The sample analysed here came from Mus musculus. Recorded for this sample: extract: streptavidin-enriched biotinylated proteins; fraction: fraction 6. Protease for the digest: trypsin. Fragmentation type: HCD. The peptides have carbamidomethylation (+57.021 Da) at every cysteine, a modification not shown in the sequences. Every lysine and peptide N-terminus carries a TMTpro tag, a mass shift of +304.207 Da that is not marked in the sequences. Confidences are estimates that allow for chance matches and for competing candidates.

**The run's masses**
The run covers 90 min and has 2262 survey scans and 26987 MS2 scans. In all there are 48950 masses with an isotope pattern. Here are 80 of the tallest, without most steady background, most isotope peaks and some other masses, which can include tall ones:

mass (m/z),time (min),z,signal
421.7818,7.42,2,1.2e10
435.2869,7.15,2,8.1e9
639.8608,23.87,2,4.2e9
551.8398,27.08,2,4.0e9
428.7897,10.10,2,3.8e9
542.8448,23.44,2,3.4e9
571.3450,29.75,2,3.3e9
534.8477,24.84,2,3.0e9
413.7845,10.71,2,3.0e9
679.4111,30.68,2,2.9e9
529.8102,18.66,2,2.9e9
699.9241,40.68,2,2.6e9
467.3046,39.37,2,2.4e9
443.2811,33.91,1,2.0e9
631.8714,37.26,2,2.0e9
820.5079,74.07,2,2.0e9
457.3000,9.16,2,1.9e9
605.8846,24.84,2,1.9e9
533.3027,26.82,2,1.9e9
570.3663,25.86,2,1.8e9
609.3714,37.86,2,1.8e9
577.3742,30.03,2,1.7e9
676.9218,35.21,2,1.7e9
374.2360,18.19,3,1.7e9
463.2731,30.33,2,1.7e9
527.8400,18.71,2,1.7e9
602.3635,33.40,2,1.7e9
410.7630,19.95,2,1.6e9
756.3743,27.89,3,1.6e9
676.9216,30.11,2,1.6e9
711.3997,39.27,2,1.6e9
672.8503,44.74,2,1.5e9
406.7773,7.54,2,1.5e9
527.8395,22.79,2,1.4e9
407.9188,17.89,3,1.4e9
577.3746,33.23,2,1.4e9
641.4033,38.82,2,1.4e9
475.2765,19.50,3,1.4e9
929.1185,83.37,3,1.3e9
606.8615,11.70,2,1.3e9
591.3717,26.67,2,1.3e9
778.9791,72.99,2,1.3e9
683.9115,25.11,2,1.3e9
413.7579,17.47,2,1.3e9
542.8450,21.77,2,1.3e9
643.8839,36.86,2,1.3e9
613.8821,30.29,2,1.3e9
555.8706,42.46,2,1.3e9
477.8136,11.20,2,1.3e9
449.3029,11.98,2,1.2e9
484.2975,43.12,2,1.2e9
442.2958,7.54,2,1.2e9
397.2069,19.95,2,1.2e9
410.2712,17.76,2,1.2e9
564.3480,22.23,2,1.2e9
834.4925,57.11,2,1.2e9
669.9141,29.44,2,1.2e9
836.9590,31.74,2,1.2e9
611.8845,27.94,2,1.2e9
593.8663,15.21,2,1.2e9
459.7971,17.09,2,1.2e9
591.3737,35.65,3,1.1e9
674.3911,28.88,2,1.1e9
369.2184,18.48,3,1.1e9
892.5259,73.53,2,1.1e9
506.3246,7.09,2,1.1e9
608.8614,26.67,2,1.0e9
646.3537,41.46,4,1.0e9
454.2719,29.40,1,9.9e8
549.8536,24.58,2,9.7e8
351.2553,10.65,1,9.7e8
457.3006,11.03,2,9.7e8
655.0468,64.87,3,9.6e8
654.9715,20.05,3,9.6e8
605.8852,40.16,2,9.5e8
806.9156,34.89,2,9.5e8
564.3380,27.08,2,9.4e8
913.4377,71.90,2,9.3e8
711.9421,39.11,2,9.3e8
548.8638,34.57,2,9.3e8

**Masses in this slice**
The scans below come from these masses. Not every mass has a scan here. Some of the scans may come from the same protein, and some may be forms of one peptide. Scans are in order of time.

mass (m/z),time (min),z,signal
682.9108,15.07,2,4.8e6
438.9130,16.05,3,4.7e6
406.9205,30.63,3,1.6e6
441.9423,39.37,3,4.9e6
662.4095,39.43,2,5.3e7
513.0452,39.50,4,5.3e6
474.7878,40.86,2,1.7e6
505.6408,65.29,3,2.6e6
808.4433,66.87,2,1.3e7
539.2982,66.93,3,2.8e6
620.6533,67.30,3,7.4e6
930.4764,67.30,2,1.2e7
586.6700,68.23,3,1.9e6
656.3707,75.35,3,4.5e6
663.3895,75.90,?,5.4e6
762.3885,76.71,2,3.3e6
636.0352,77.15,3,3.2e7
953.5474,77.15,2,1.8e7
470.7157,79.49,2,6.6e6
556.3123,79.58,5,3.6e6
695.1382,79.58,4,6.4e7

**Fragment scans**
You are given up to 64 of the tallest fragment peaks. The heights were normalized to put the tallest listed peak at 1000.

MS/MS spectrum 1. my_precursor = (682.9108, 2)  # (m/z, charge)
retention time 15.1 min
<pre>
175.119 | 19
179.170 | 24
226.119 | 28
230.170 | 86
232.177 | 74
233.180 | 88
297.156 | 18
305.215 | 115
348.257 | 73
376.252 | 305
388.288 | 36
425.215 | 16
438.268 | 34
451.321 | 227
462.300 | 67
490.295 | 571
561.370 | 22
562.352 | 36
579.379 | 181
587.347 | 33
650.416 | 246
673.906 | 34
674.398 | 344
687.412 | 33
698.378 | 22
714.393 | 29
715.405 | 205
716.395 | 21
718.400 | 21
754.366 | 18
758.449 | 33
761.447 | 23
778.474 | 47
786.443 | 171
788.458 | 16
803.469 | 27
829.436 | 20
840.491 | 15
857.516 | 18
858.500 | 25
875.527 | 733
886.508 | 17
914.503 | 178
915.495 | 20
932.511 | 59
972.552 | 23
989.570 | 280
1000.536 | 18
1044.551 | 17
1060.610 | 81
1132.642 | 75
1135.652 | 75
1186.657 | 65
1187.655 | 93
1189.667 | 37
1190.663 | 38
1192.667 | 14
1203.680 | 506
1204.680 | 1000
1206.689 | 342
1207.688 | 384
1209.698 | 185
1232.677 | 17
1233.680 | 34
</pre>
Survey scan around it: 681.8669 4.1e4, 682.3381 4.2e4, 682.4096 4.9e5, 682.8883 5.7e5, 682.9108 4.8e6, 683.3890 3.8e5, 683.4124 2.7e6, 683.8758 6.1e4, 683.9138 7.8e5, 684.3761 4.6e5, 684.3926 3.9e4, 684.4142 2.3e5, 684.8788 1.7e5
Best candidate: ANPQAQK - 0.99
Assignments:
- 226.119: int(PQ)
- 297.156: int(PQA)
- 305.215: whole tag
- 348.257: a1
- 376.252: b1
- 425.215: int(PQAQ)
- 438.268: y5++
- 451.321: y1
- 462.300: a2
- 490.295: b2
- 561.370: y2-H2O
- 562.352: y2-NH3
- 579.379: y2
- 587.347: b3
- 650.416: y3
- 673.906: precursor-H2O++
- 674.398: precursor-NH3++
- 687.412: a4
- 698.378: b4-NH3
- 715.405: b4
- 758.449: a5
- 761.447: y4-NH3
- 778.474: y4
- 786.443: b5
- 858.500: y5-NH3
- 875.527: y5
- 886.508: a6
- 914.503: b6
- 972.552: y6-NH3
- 989.570: y6

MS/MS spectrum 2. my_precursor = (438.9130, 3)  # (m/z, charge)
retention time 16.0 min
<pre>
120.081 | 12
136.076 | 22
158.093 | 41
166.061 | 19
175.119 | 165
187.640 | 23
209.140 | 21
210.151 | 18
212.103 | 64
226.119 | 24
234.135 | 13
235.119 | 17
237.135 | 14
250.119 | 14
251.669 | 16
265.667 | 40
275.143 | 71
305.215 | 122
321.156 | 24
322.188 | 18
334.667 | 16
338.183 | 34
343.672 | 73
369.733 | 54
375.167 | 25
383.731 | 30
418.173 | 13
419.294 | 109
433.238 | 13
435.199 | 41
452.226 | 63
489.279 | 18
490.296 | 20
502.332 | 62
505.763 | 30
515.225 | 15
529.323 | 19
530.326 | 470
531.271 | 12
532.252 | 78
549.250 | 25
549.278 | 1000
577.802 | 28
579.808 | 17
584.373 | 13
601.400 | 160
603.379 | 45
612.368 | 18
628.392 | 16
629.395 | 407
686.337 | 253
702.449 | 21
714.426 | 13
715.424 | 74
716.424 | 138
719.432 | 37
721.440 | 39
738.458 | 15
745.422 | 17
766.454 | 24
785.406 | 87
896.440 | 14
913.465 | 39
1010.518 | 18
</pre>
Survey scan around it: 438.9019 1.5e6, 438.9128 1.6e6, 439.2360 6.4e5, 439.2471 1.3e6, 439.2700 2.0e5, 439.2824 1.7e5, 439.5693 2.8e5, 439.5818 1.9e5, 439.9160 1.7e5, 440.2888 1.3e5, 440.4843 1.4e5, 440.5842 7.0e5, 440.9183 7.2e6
Best candidate: PQVHPNYR - 0.99
Assignments:
- 136.076: immonium Y
- 158.093: y1-NH3
- 175.119: y1
- 209.140: int(VH-CO)
- 212.103: int(PN)
- 235.119: int(HP)
- 237.135: int(VH)
- 275.143: y4++
- 305.215: whole tag
- 321.156: y2-NH3
- 338.183: y2
- 343.672: y5++
- 375.167: int(PNY)
- 383.731: b4++
- 433.238: precursor-NH3+++
- 435.199: y3-NH3
- 452.226: y3
- 489.279: b6++
- 502.332: a2
- 530.326: b2
- 531.271: y4-H2O
- 532.252: y4-NH3
- 549.278: y4
- 601.400: a3
- 612.368: b3-NH3
- 629.395: b3
- 686.337: y5
- 738.458: a4
- 766.454: b4
- 785.406: y6
- 896.440: y7-NH3
- 913.465: y7

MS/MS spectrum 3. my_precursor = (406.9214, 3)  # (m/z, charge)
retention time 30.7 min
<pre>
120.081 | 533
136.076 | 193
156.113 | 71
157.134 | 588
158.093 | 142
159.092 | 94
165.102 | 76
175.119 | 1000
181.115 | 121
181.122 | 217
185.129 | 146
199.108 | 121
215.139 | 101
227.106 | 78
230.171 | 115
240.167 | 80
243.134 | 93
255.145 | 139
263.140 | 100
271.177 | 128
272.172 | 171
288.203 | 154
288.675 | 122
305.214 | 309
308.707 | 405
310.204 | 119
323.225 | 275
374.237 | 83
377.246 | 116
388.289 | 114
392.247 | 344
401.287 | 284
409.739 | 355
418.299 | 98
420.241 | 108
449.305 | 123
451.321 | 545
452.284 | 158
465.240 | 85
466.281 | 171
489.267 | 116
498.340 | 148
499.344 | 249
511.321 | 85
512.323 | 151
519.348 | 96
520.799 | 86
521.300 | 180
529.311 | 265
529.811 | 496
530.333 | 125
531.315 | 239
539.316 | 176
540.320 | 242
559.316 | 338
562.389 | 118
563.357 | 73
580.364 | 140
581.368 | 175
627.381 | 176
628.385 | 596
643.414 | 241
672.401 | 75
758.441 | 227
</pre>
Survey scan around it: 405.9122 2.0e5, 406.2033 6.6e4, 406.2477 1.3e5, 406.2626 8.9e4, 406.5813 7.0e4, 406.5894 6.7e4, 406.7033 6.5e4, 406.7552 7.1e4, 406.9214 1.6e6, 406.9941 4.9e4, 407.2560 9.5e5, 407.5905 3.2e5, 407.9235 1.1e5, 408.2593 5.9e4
Best candidate: RDLEIIR - 0.99
Assignments:
- 158.093: y1-NH3
- 175.119: y1
- 271.177: y2-NH3
- 288.203: y2
- 288.675: b2++
- 305.214: whole tag
- 401.287: y3
- 409.739: b4++
- 466.281: b5++
- 512.323: y4-H2O
- 530.333: y4
- 559.316: b2-NH3
- 643.414: y5
- 672.401: b3-NH3
- 758.441: y6

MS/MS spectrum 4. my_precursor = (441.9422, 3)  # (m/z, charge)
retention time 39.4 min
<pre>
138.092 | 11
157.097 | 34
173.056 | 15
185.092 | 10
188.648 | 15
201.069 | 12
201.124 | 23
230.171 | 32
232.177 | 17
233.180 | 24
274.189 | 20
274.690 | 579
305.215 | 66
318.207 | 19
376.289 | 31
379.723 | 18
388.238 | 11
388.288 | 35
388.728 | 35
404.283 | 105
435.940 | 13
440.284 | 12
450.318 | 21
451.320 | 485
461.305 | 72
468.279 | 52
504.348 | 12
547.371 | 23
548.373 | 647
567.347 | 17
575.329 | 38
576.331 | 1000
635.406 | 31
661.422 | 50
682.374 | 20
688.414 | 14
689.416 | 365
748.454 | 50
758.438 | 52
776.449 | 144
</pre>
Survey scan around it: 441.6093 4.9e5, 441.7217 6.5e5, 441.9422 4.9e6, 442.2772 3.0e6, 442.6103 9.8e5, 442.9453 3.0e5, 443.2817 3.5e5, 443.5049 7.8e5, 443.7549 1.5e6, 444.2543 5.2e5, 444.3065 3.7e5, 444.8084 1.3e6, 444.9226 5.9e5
Best candidate: VGDLSPK - 0.98
Assignments:
- 157.097: int(SP-CO)
- 173.056: int(GD)
- 185.092: int(SP)
- 201.124: int(LS)
- 274.690: y2++
- 305.215: whole tag
- 318.207: y3++
- 376.289: a1
- 404.283: b1
- 435.940: precursor-H2O+++
- 451.320: y1
- 461.305: b2
- 548.373: y2
- 576.331: b3
- 635.406: y3
- 661.422: a4
- 689.416: b4
- 748.454: a5
- 758.438: b5-H2O
- 776.449: b5

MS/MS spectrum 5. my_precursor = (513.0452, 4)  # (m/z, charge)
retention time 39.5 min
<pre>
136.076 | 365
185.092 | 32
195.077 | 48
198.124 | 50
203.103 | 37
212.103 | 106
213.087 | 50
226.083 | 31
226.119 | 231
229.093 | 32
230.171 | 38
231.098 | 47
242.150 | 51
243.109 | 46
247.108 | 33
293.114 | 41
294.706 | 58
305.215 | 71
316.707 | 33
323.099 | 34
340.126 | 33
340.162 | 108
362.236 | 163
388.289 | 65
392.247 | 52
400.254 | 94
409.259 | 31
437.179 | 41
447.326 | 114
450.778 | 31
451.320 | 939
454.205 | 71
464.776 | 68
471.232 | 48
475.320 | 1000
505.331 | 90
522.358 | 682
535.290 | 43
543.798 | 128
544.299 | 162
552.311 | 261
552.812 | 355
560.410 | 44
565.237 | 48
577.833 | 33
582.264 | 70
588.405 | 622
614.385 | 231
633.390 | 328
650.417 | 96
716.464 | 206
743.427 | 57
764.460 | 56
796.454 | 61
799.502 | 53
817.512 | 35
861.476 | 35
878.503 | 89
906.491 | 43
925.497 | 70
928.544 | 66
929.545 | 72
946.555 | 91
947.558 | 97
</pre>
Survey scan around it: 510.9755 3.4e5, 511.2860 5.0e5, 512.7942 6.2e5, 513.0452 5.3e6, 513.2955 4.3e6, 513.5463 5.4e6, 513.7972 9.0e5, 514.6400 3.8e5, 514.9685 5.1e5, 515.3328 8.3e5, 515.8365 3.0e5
Best candidate: GLLQTEPQNNQAK - 0.99
Assignments:
- 198.124: int(PQ-CO)
- 203.103: int(TE-CO)
- 213.087: int(TE-H2O)
- 226.119: int(PQ)
- 229.093: int(NN)
- 231.098: int(TE)
- 242.150: int(LQ)
- 243.109: int(QN)
- 305.215: whole tag
- 340.162: int(PQN)
- 362.236: b1
- 447.326: a2
- 451.320: y1
- 454.205: int(PQNN)
- 475.320: b2
- 505.331: y2-NH3
- 522.358: y2
- 543.798: y7-NH3++
- 544.299: y7-NH3++ M+1
- 552.311: y7++
- 552.812: y7++ M+1
- 560.410: a3
- 582.264: int(PQNNQ)
- 588.405: b3
- 633.390: y3-NH3
- 650.417: y3
- 716.464: b4
- 764.460: y4
- 799.502: b5-H2O
- 817.512: b5
- 861.476: y5-NH3
- 878.503: y5
- 928.544: b6-H2O
- 929.545: b6-H2O M+1
- 946.555: b6
- 947.558: b6 M+1

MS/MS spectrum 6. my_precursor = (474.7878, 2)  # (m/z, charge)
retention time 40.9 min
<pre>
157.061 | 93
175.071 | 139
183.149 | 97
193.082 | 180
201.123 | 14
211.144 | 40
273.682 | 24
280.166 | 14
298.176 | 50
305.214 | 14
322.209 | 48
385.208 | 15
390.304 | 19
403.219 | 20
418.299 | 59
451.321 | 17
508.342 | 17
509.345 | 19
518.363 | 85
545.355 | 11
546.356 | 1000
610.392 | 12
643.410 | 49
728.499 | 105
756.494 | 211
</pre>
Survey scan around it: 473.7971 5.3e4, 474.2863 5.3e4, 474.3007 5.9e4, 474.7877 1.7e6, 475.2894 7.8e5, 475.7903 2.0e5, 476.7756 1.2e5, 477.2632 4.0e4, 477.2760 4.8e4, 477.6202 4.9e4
Best candidate: LGAPISS - 0.90
Assignments:
- 175.071: y2-H2O
- 183.149: int(PI-CO)
- 193.082: y2
- 201.123: int(IS)
- 211.144: int(PI)
- 280.166: int(PIS-H2O)
- 298.176: int(PIS)
- 305.214: whole tag
- 385.208: y4-H2O
- 390.304: a1
- 403.219: y4
- 418.299: b1
- 518.363: a3
- 546.356: b3
- 643.410: b4
- 728.499: a5
- 756.494: b5

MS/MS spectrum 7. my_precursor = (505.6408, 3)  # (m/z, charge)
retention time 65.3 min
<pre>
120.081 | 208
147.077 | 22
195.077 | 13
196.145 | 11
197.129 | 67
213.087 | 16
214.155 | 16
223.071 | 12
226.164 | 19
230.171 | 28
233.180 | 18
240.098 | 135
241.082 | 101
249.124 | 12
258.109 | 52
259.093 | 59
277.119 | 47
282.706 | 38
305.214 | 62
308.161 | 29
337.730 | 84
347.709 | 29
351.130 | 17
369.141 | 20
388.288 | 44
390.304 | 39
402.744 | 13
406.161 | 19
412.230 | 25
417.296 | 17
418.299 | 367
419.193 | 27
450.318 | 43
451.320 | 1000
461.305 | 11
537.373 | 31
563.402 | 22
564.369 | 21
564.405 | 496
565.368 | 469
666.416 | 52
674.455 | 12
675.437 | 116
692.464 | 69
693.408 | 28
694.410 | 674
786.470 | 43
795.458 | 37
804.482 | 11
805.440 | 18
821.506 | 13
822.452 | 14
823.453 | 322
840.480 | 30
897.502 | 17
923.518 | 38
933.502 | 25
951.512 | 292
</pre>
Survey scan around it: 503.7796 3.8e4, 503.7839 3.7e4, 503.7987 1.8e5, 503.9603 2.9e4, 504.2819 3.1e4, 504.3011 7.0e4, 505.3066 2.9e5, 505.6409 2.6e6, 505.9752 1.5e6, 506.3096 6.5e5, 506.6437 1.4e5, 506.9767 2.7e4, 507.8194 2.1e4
Best candidate: LFEEQLK - 0.99
Assignments:
- 120.081: immonium F
- 226.164: y1++
- 240.098: int(EQ-H2O)
- 241.082: int(EE-H2O)
- 249.124: int(FE-CO)
- 258.109: int(EQ)
- 259.093: int(EE)
- 277.119: int(FE)
- 282.706: y2++
- 305.214: whole tag
- 390.304: a1
- 402.744: y4-NH3++
- 406.161: int(FEE)
- 418.299: b1
- 451.320: y1
- 537.373: a2
- 564.405: y2
- 565.368: b2
- 666.416: a3
- 674.455: y3-H2O
- 675.437: y3-NH3
- 692.464: y3
- 694.410: b3
- 795.458: a4
- 804.482: y4-NH3
- 805.440: b4-H2O
- 821.506: y4
- 823.453: b4
- 923.518: a5
- 933.502: b5-H2O
- 951.512: b5

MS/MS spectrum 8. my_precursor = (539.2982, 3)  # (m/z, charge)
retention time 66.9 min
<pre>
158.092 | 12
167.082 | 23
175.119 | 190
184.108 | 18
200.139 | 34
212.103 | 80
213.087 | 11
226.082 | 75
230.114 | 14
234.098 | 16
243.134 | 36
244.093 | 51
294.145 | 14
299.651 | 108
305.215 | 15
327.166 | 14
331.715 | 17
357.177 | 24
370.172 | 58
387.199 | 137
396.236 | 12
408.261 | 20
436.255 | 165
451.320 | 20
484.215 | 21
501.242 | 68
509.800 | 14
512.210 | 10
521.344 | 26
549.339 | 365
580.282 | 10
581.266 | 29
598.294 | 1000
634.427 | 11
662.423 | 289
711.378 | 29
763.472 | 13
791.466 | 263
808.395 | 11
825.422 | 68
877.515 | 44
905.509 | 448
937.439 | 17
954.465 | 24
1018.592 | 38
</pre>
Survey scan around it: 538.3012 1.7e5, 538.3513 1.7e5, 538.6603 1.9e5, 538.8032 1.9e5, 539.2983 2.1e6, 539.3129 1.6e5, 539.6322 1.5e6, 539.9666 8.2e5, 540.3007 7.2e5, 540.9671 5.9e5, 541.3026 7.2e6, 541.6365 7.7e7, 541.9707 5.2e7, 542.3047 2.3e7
Best candidate: MILENIPNPDR - 0.99
Assignments:
- 158.092: y1-NH3
- 175.119: y1
- 184.108: int(PN-CO)
- 212.103: int(PN)
- 213.087: int(PD)
- 226.082: int(EN-H2O)
- 243.134: int(LE)
- 244.093: int(EN)
- 299.651: y5++
- 305.215: whole tag
- 357.177: int(LEN)
- 370.172: y3-NH3
- 387.199: y3
- 408.261: a1
- 436.255: b1
- 484.215: y4-NH3
- 501.242: y4
- 521.344: a2
- 549.339: b2
- 580.282: y5-H2O
- 581.266: y5-NH3
- 598.294: y5
- 634.427: a3
- 662.423: b3
- 711.378: y6
- 763.472: a4
- 791.466: b4
- 808.395: y7-NH3
- 825.422: y7
- 877.515: a5
- 905.509: b5
- 937.439: y8-NH3
- 954.465: y8
- 1018.592: b6

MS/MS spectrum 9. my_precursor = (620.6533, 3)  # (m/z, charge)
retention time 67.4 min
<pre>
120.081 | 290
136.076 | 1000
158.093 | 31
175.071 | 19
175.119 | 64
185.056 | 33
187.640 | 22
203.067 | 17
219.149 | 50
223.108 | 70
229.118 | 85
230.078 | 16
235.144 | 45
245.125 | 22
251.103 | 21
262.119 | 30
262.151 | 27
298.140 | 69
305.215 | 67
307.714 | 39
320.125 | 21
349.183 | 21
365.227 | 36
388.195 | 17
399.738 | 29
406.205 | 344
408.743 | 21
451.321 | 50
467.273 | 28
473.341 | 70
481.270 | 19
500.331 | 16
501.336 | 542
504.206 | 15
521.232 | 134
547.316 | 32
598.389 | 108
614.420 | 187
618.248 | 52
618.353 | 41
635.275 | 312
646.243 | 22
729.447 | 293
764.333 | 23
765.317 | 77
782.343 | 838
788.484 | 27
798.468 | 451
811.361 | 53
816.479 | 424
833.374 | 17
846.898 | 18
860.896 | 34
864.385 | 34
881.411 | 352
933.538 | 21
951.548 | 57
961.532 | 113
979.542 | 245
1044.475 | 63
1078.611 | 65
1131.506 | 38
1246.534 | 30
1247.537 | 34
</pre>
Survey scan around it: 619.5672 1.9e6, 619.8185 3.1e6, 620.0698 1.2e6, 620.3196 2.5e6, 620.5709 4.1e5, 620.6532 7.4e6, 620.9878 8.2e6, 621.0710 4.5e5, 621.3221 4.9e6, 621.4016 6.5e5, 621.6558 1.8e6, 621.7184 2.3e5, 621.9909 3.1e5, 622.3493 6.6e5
Best candidate: PVLDSYVFNDGSSR - 0.99
Assignments:
- 120.081: immonium F
- 136.076: immonium Y
- 158.093: y1-NH3
- 175.071: int(SS)
- 175.119: y1
- 185.056: int(DS-H2O)
- 203.067: int(DS)
- 223.108: int(SY-CO)
- 229.118: int(LD)
- 230.078: int(ND)
- 245.125: y2-NH3
- 251.103: int(SY)
- 262.119: int(FN)
- 262.151: y2
- 305.215: whole tag
- 349.183: y3
- 388.195: y4-H2O
- 406.205: y4
- 473.341: a2
- 501.336: b2
- 504.206: y5-NH3
- 521.232: y5
- 614.420: b3
- 618.248: y6-NH3
- 635.275: y6
- 729.447: b4
- 764.333: y7-H2O
- 765.317: y7-NH3
- 782.343: y7
- 788.484: a5
- 798.468: b5-H2O
- 816.479: b5
- 864.385: y8-NH3
- 881.411: y8
- 951.548: a6
- 961.532: b6-H2O
- 979.542: b6
- 1044.475: y9
- 1078.611: b7
- 1131.506: y10
- 1246.534: y11
- 1247.537: y11 M+1

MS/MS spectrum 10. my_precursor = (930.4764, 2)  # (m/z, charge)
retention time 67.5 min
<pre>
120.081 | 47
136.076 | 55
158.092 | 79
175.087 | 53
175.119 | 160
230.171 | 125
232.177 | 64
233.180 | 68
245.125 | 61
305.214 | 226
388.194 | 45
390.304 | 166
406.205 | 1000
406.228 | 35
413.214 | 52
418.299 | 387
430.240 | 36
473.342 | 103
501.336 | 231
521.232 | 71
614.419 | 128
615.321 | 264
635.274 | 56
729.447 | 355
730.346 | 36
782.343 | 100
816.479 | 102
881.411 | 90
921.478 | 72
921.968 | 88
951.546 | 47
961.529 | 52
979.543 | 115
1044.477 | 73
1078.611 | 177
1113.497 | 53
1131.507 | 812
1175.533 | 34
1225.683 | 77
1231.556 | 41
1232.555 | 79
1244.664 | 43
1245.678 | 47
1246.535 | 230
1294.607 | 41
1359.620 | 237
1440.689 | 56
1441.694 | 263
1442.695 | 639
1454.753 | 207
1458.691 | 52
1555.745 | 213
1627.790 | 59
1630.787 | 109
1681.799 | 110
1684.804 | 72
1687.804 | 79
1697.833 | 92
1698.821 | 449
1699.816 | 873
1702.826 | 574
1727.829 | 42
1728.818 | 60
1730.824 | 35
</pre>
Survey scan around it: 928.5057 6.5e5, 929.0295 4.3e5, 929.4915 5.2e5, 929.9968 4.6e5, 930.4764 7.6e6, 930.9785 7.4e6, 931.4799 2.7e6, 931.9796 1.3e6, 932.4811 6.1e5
The same neutral mass as scan 9, in a different charge state and at about the same time. The peaks in common include scan 9's y4, y5, y6, y7, y8, y9, y10 and y11.
Best candidate: PVLDSYVFNDGSSR - 0.99
Assignments:
- 120.081: immonium F
- 136.076: immonium Y
- 158.092: y1-NH3
- 175.119: y1
- 245.125: y2-NH3
- 305.214: whole tag
- 388.194: y4-H2O
- 406.205: y4
- 473.342: a2
- 501.336: b2
- 521.232: y5
- 614.419: b3
- 635.274: y6
- 729.447: b4
- 782.343: y7
- 816.479: b5
- 881.411: y8
- 921.478: precursor-H2O++
- 921.968: precursor-NH3++
- 951.546: a6
- 961.529: b6-H2O
- 979.543: b6
- 1044.477: y9
- 1078.611: b7
- 1113.497: y10-H2O
- 1131.507: y10
- 1225.683: b8
- 1246.535: y11
- 1359.620: y12
- 1440.689: y13-H2O
- 1454.753: b10
- 1458.691: y13

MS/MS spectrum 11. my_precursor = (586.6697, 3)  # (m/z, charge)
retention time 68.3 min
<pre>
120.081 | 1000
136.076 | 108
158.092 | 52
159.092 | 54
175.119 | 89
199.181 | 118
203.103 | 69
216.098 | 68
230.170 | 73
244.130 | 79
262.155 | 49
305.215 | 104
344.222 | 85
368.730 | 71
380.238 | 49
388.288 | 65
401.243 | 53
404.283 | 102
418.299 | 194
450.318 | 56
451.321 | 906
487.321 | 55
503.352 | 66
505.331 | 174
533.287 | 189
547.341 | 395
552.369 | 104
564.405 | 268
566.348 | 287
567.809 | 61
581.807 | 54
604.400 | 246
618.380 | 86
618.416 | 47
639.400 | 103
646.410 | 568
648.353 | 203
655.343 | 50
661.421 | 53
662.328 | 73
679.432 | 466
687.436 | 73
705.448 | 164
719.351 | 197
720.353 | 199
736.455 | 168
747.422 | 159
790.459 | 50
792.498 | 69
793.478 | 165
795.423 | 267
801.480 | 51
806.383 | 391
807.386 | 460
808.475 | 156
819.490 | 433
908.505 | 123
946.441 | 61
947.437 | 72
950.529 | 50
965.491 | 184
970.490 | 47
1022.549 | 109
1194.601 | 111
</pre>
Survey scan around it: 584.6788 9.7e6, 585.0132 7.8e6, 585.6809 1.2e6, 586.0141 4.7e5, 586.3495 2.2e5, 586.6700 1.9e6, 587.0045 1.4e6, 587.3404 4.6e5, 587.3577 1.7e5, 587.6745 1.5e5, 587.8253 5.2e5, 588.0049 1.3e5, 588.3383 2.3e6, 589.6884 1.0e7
Best candidate: LSVTNMEDLK - 0.99
Assignments:
- 305.215: whole tag
- 418.299: b1
- 451.321: y1
- 487.321: b2-H2O
- 505.331: b2
- 564.405: y2
- 604.400: b3
- 661.421: y3-H2O
- 679.432: y3
- 687.436: b4-H2O
- 705.448: b4
- 790.459: y4-H2O
- 801.480: b5-H2O
- 808.475: y4
- 819.490: b5
- 950.529: b6
- 1194.601: b8

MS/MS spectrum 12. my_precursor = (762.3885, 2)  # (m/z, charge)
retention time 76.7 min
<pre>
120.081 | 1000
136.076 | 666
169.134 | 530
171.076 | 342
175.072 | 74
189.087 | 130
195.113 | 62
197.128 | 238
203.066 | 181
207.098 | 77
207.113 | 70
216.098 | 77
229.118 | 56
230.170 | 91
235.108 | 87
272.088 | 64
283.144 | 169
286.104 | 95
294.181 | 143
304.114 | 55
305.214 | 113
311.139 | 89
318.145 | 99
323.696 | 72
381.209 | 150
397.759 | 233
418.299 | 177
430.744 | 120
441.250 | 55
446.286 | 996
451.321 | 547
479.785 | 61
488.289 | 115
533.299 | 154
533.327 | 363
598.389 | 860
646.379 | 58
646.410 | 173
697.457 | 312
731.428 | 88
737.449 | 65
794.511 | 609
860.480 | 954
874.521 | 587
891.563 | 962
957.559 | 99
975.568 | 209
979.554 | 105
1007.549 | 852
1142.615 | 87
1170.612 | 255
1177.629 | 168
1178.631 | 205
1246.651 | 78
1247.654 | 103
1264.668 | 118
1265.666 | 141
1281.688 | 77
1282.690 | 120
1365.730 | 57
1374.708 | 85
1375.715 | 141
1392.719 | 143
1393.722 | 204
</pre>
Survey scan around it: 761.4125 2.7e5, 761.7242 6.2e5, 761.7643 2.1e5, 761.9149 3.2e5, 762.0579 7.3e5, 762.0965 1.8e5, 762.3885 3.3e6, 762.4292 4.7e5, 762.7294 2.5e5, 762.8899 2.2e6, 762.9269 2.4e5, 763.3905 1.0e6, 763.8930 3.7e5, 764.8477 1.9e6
Best candidate: NNIDVFYFST - 0.99
Assignments:
- 120.081: immonium F
- 136.076: immonium Y
- 189.087: y2-H2O
- 207.098: y2
- 305.214: whole tag
- 533.299: b2
- 646.379: b3
- 860.480: b5
- 979.554: a6
- 1007.549: b6
- 1142.615: a7
- 1170.612: b7

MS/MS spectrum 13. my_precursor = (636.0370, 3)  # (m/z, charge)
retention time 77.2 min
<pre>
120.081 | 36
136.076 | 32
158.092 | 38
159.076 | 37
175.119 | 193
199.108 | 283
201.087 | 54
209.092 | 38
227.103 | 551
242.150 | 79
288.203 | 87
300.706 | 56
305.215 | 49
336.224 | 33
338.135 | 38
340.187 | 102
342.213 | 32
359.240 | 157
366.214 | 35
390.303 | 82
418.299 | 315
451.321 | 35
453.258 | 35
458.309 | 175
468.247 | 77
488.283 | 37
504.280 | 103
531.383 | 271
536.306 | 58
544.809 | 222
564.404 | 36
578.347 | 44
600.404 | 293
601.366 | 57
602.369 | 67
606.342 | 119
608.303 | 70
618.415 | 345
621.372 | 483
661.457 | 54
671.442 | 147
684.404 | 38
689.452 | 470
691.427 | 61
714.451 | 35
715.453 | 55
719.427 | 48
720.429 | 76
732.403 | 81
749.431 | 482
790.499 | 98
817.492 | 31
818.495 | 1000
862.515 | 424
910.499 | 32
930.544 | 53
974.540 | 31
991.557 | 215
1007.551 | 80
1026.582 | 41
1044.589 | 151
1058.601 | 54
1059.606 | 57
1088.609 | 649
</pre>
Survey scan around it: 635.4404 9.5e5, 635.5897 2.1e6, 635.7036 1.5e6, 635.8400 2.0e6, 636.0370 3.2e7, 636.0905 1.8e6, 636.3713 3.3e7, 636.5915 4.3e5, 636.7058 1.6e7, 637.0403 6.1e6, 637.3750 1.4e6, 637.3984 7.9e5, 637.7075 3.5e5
Best candidate: LLSAEPELQYVALR - 0.99
Assignments:
- 136.076: immonium Y
- 158.092: y1-NH3
- 159.076: int(SA)
- 175.119: y1
- 199.108: int(EP-CO)
- 201.087: int(AE)
- 209.092: int(EP-H2O)
- 227.103: int(EP)
- 242.150: int(LQ)
- 288.203: y2
- 305.215: whole tag
- 340.187: int(PEL)
- 342.213: y3-NH3
- 359.240: y3
- 390.303: a1
- 418.299: b1
- 458.309: y4
- 468.247: int(PELQ)
- 504.280: int(LQYV)
- 531.383: b2
- 544.809: y9++
- 600.404: b3-H2O
- 618.415: b3
- 621.372: y5
- 661.457: a4
- 671.442: b4-H2O
- 689.452: b4
- 732.403: y6-NH3
- 749.431: y6
- 790.499: a5
- 818.495: b5
- 862.515: y7
- 974.540: y8-NH3
- 991.557: y8
- 1026.582: b7-H2O
- 1044.589: b7
- 1088.609: y9

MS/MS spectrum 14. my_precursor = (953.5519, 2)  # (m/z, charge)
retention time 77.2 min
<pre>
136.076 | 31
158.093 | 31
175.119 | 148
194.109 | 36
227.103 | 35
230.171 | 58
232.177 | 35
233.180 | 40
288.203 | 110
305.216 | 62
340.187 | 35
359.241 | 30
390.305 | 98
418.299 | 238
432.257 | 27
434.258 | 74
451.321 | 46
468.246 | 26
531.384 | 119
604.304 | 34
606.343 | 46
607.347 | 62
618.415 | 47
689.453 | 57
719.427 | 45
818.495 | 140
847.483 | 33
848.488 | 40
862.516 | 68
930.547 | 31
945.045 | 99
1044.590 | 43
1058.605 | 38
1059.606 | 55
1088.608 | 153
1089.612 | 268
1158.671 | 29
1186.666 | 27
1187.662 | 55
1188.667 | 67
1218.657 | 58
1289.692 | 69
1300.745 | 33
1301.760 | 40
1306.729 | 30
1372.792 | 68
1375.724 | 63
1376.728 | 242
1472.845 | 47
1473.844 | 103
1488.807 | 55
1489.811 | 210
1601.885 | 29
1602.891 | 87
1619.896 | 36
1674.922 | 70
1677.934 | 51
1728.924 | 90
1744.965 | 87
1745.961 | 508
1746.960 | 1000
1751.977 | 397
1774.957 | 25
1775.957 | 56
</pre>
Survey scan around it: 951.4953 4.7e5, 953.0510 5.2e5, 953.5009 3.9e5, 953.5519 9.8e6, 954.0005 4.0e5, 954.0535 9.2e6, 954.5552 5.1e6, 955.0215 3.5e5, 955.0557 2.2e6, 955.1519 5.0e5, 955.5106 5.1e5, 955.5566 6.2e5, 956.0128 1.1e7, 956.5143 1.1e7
Same neutral mass as scan 13, in a different charge state and at about the same time. Shared peaks include that scan's b4, b5, b7, y1, y2, y3, y7 and y9.
Best candidate: LLSAEPELQYVALR - 0.99
Assignments:
- 136.076: immonium Y
- 158.093: y1-NH3
- 175.119: y1
- 288.203: y2
- 305.216: whole tag
- 340.187: int(PEL)
- 359.241: y3
- 390.305: a1
- 418.299: b1
- 468.246: int(PELQ)
- 531.384: b2
- 618.415: b3
- 689.453: b4
- 818.495: b5
- 862.516: y7
- 945.045: precursor-NH3++
- 1044.590: b7
- 1088.608: y9
- 1375.724: y12
- 1488.807: y13
- 1601.885: b12-NH3

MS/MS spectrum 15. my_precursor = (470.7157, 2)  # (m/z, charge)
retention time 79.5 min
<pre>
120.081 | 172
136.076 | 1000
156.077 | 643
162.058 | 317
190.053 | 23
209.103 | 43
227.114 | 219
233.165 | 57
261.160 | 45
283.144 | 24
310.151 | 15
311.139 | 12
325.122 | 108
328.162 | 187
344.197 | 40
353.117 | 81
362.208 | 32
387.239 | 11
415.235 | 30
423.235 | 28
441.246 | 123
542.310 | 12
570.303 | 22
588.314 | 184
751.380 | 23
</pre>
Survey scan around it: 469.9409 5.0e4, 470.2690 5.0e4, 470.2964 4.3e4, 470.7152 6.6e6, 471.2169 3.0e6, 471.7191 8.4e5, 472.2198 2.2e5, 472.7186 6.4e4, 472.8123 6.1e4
Best candidate: no confident match

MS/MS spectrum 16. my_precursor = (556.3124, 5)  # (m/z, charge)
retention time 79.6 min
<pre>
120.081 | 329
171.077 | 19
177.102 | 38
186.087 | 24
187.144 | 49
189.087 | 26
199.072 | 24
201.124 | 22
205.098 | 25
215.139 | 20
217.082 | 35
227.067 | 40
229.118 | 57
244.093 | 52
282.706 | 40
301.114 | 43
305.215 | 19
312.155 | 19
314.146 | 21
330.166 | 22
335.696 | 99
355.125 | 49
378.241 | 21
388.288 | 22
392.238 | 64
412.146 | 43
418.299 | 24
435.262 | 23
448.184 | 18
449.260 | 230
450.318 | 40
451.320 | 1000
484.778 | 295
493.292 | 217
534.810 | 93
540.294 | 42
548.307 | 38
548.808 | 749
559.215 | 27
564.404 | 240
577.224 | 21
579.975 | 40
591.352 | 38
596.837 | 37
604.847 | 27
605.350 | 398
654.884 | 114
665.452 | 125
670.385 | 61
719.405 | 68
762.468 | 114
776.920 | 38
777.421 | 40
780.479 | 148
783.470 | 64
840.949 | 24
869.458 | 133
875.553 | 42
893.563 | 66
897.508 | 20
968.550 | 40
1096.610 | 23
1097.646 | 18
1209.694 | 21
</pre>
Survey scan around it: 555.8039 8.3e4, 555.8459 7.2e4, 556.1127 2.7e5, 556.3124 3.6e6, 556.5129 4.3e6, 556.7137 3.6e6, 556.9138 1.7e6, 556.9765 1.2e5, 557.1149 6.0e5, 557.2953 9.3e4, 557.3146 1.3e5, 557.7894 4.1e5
Best candidate: LHDINAQLVEDQGFLDTLK - 0.99
Assignments:
- 120.081: immonium F
- 177.102: int(GF-CO)
- 186.087: int(NA)
- 187.144: int(TL-CO)
- 189.087: int(DT-CO)
- 199.072: int(DT-H2O)
- 201.124: int(DI-CO)
- 205.098: int(GF)
- 215.139: int(TL)
- 217.082: int(DT)
- 229.118: int(DI)
- 244.093: int(DQ)
- 282.706: y2++
- 301.114: int(DQG)
- 305.215: whole tag
- 312.155: int(LDT-H2O)
- 314.146: int(NAQ)
- 330.166: int(LDT)
- 335.696: b3++
- 392.238: b4++
- 418.299: b1
- 448.184: int(DQGF)
- 449.260: b5++
- 451.320: y1
- 484.778: b6++
- 540.294: b7-NH3++
- 548.808: b7++
- 564.404: y2
- 596.837: b8-NH3++
- 604.847: y8-NH3++
- 605.350: b8++
- 654.884: b9++
- 665.452: y3
- 670.385: b3
- 719.405: b10++
- 762.468: y4-H2O
- 776.920: b11++
- 777.421: b11++ M+1
- 780.479: y4
- 783.470: b4
- 840.949: b12++
- 869.458: b13++
- 875.553: y5-H2O
- 893.563: y5
- 897.508: b5
- 968.550: b6
- 1096.610: b7
- 1097.646: y7
- 1209.694: b8

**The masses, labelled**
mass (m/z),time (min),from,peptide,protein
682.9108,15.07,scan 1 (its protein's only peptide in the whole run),ANPQAQK,Ppp2r5c (rests on one peptide)
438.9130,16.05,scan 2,PQVHPNYR,Atp6v1g2
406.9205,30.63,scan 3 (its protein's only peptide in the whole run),RDLEIIR,Lyrm4 (or a close relative) (rests on one peptide)
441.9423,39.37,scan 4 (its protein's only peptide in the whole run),VGDLSPK,Sec14l2 (rests on one peptide)
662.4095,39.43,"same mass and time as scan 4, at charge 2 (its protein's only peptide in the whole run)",VGDLSPK,Sec14l2 (rests on one peptide)
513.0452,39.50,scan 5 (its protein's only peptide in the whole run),GLLQTEPQNNQAK,Fis1 (rests on one peptide)
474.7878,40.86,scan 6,LGAPISS,Ap1b1 (or a close relative)
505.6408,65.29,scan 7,LFEEQLK,Ptpn23
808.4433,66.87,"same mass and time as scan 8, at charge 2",MILENIPNPDR,Naa35
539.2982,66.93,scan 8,MILENIPNPDR,Naa35
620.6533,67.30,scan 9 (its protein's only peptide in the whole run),PVLDSYVFNDGSSR,Tsg101 (rests on one peptide)
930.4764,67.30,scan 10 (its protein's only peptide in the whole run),PVLDSYVFNDGSSR,Tsg101 (rests on one peptide)
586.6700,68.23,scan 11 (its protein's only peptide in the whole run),LSVTNMEDLK,Daglb (rests on one peptide)
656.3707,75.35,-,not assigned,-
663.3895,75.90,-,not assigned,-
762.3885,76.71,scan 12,NNIDVFYFST,Ap1b1
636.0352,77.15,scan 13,LLSAEPELQYVALR,Ap1b1
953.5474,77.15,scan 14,LLSAEPELQYVALR,Ap1b1
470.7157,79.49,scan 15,not assigned,-
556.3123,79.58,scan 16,LHDINAQLVEDQGFLDTLK,Ap1b1
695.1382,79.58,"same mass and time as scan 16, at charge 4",LHDINAQLVEDQGFLDTLK,Ap1b1

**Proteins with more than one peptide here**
- Scans 6, 12, 13, 14 and 16: 4 peptides of AP-1 complex subunit beta-1 (Ap1b1, O35643). These scans cover residues 148-166, 291-304, 688-694 and 815-824 of its 943 residues. 1 of the peptides could also come from a close relative.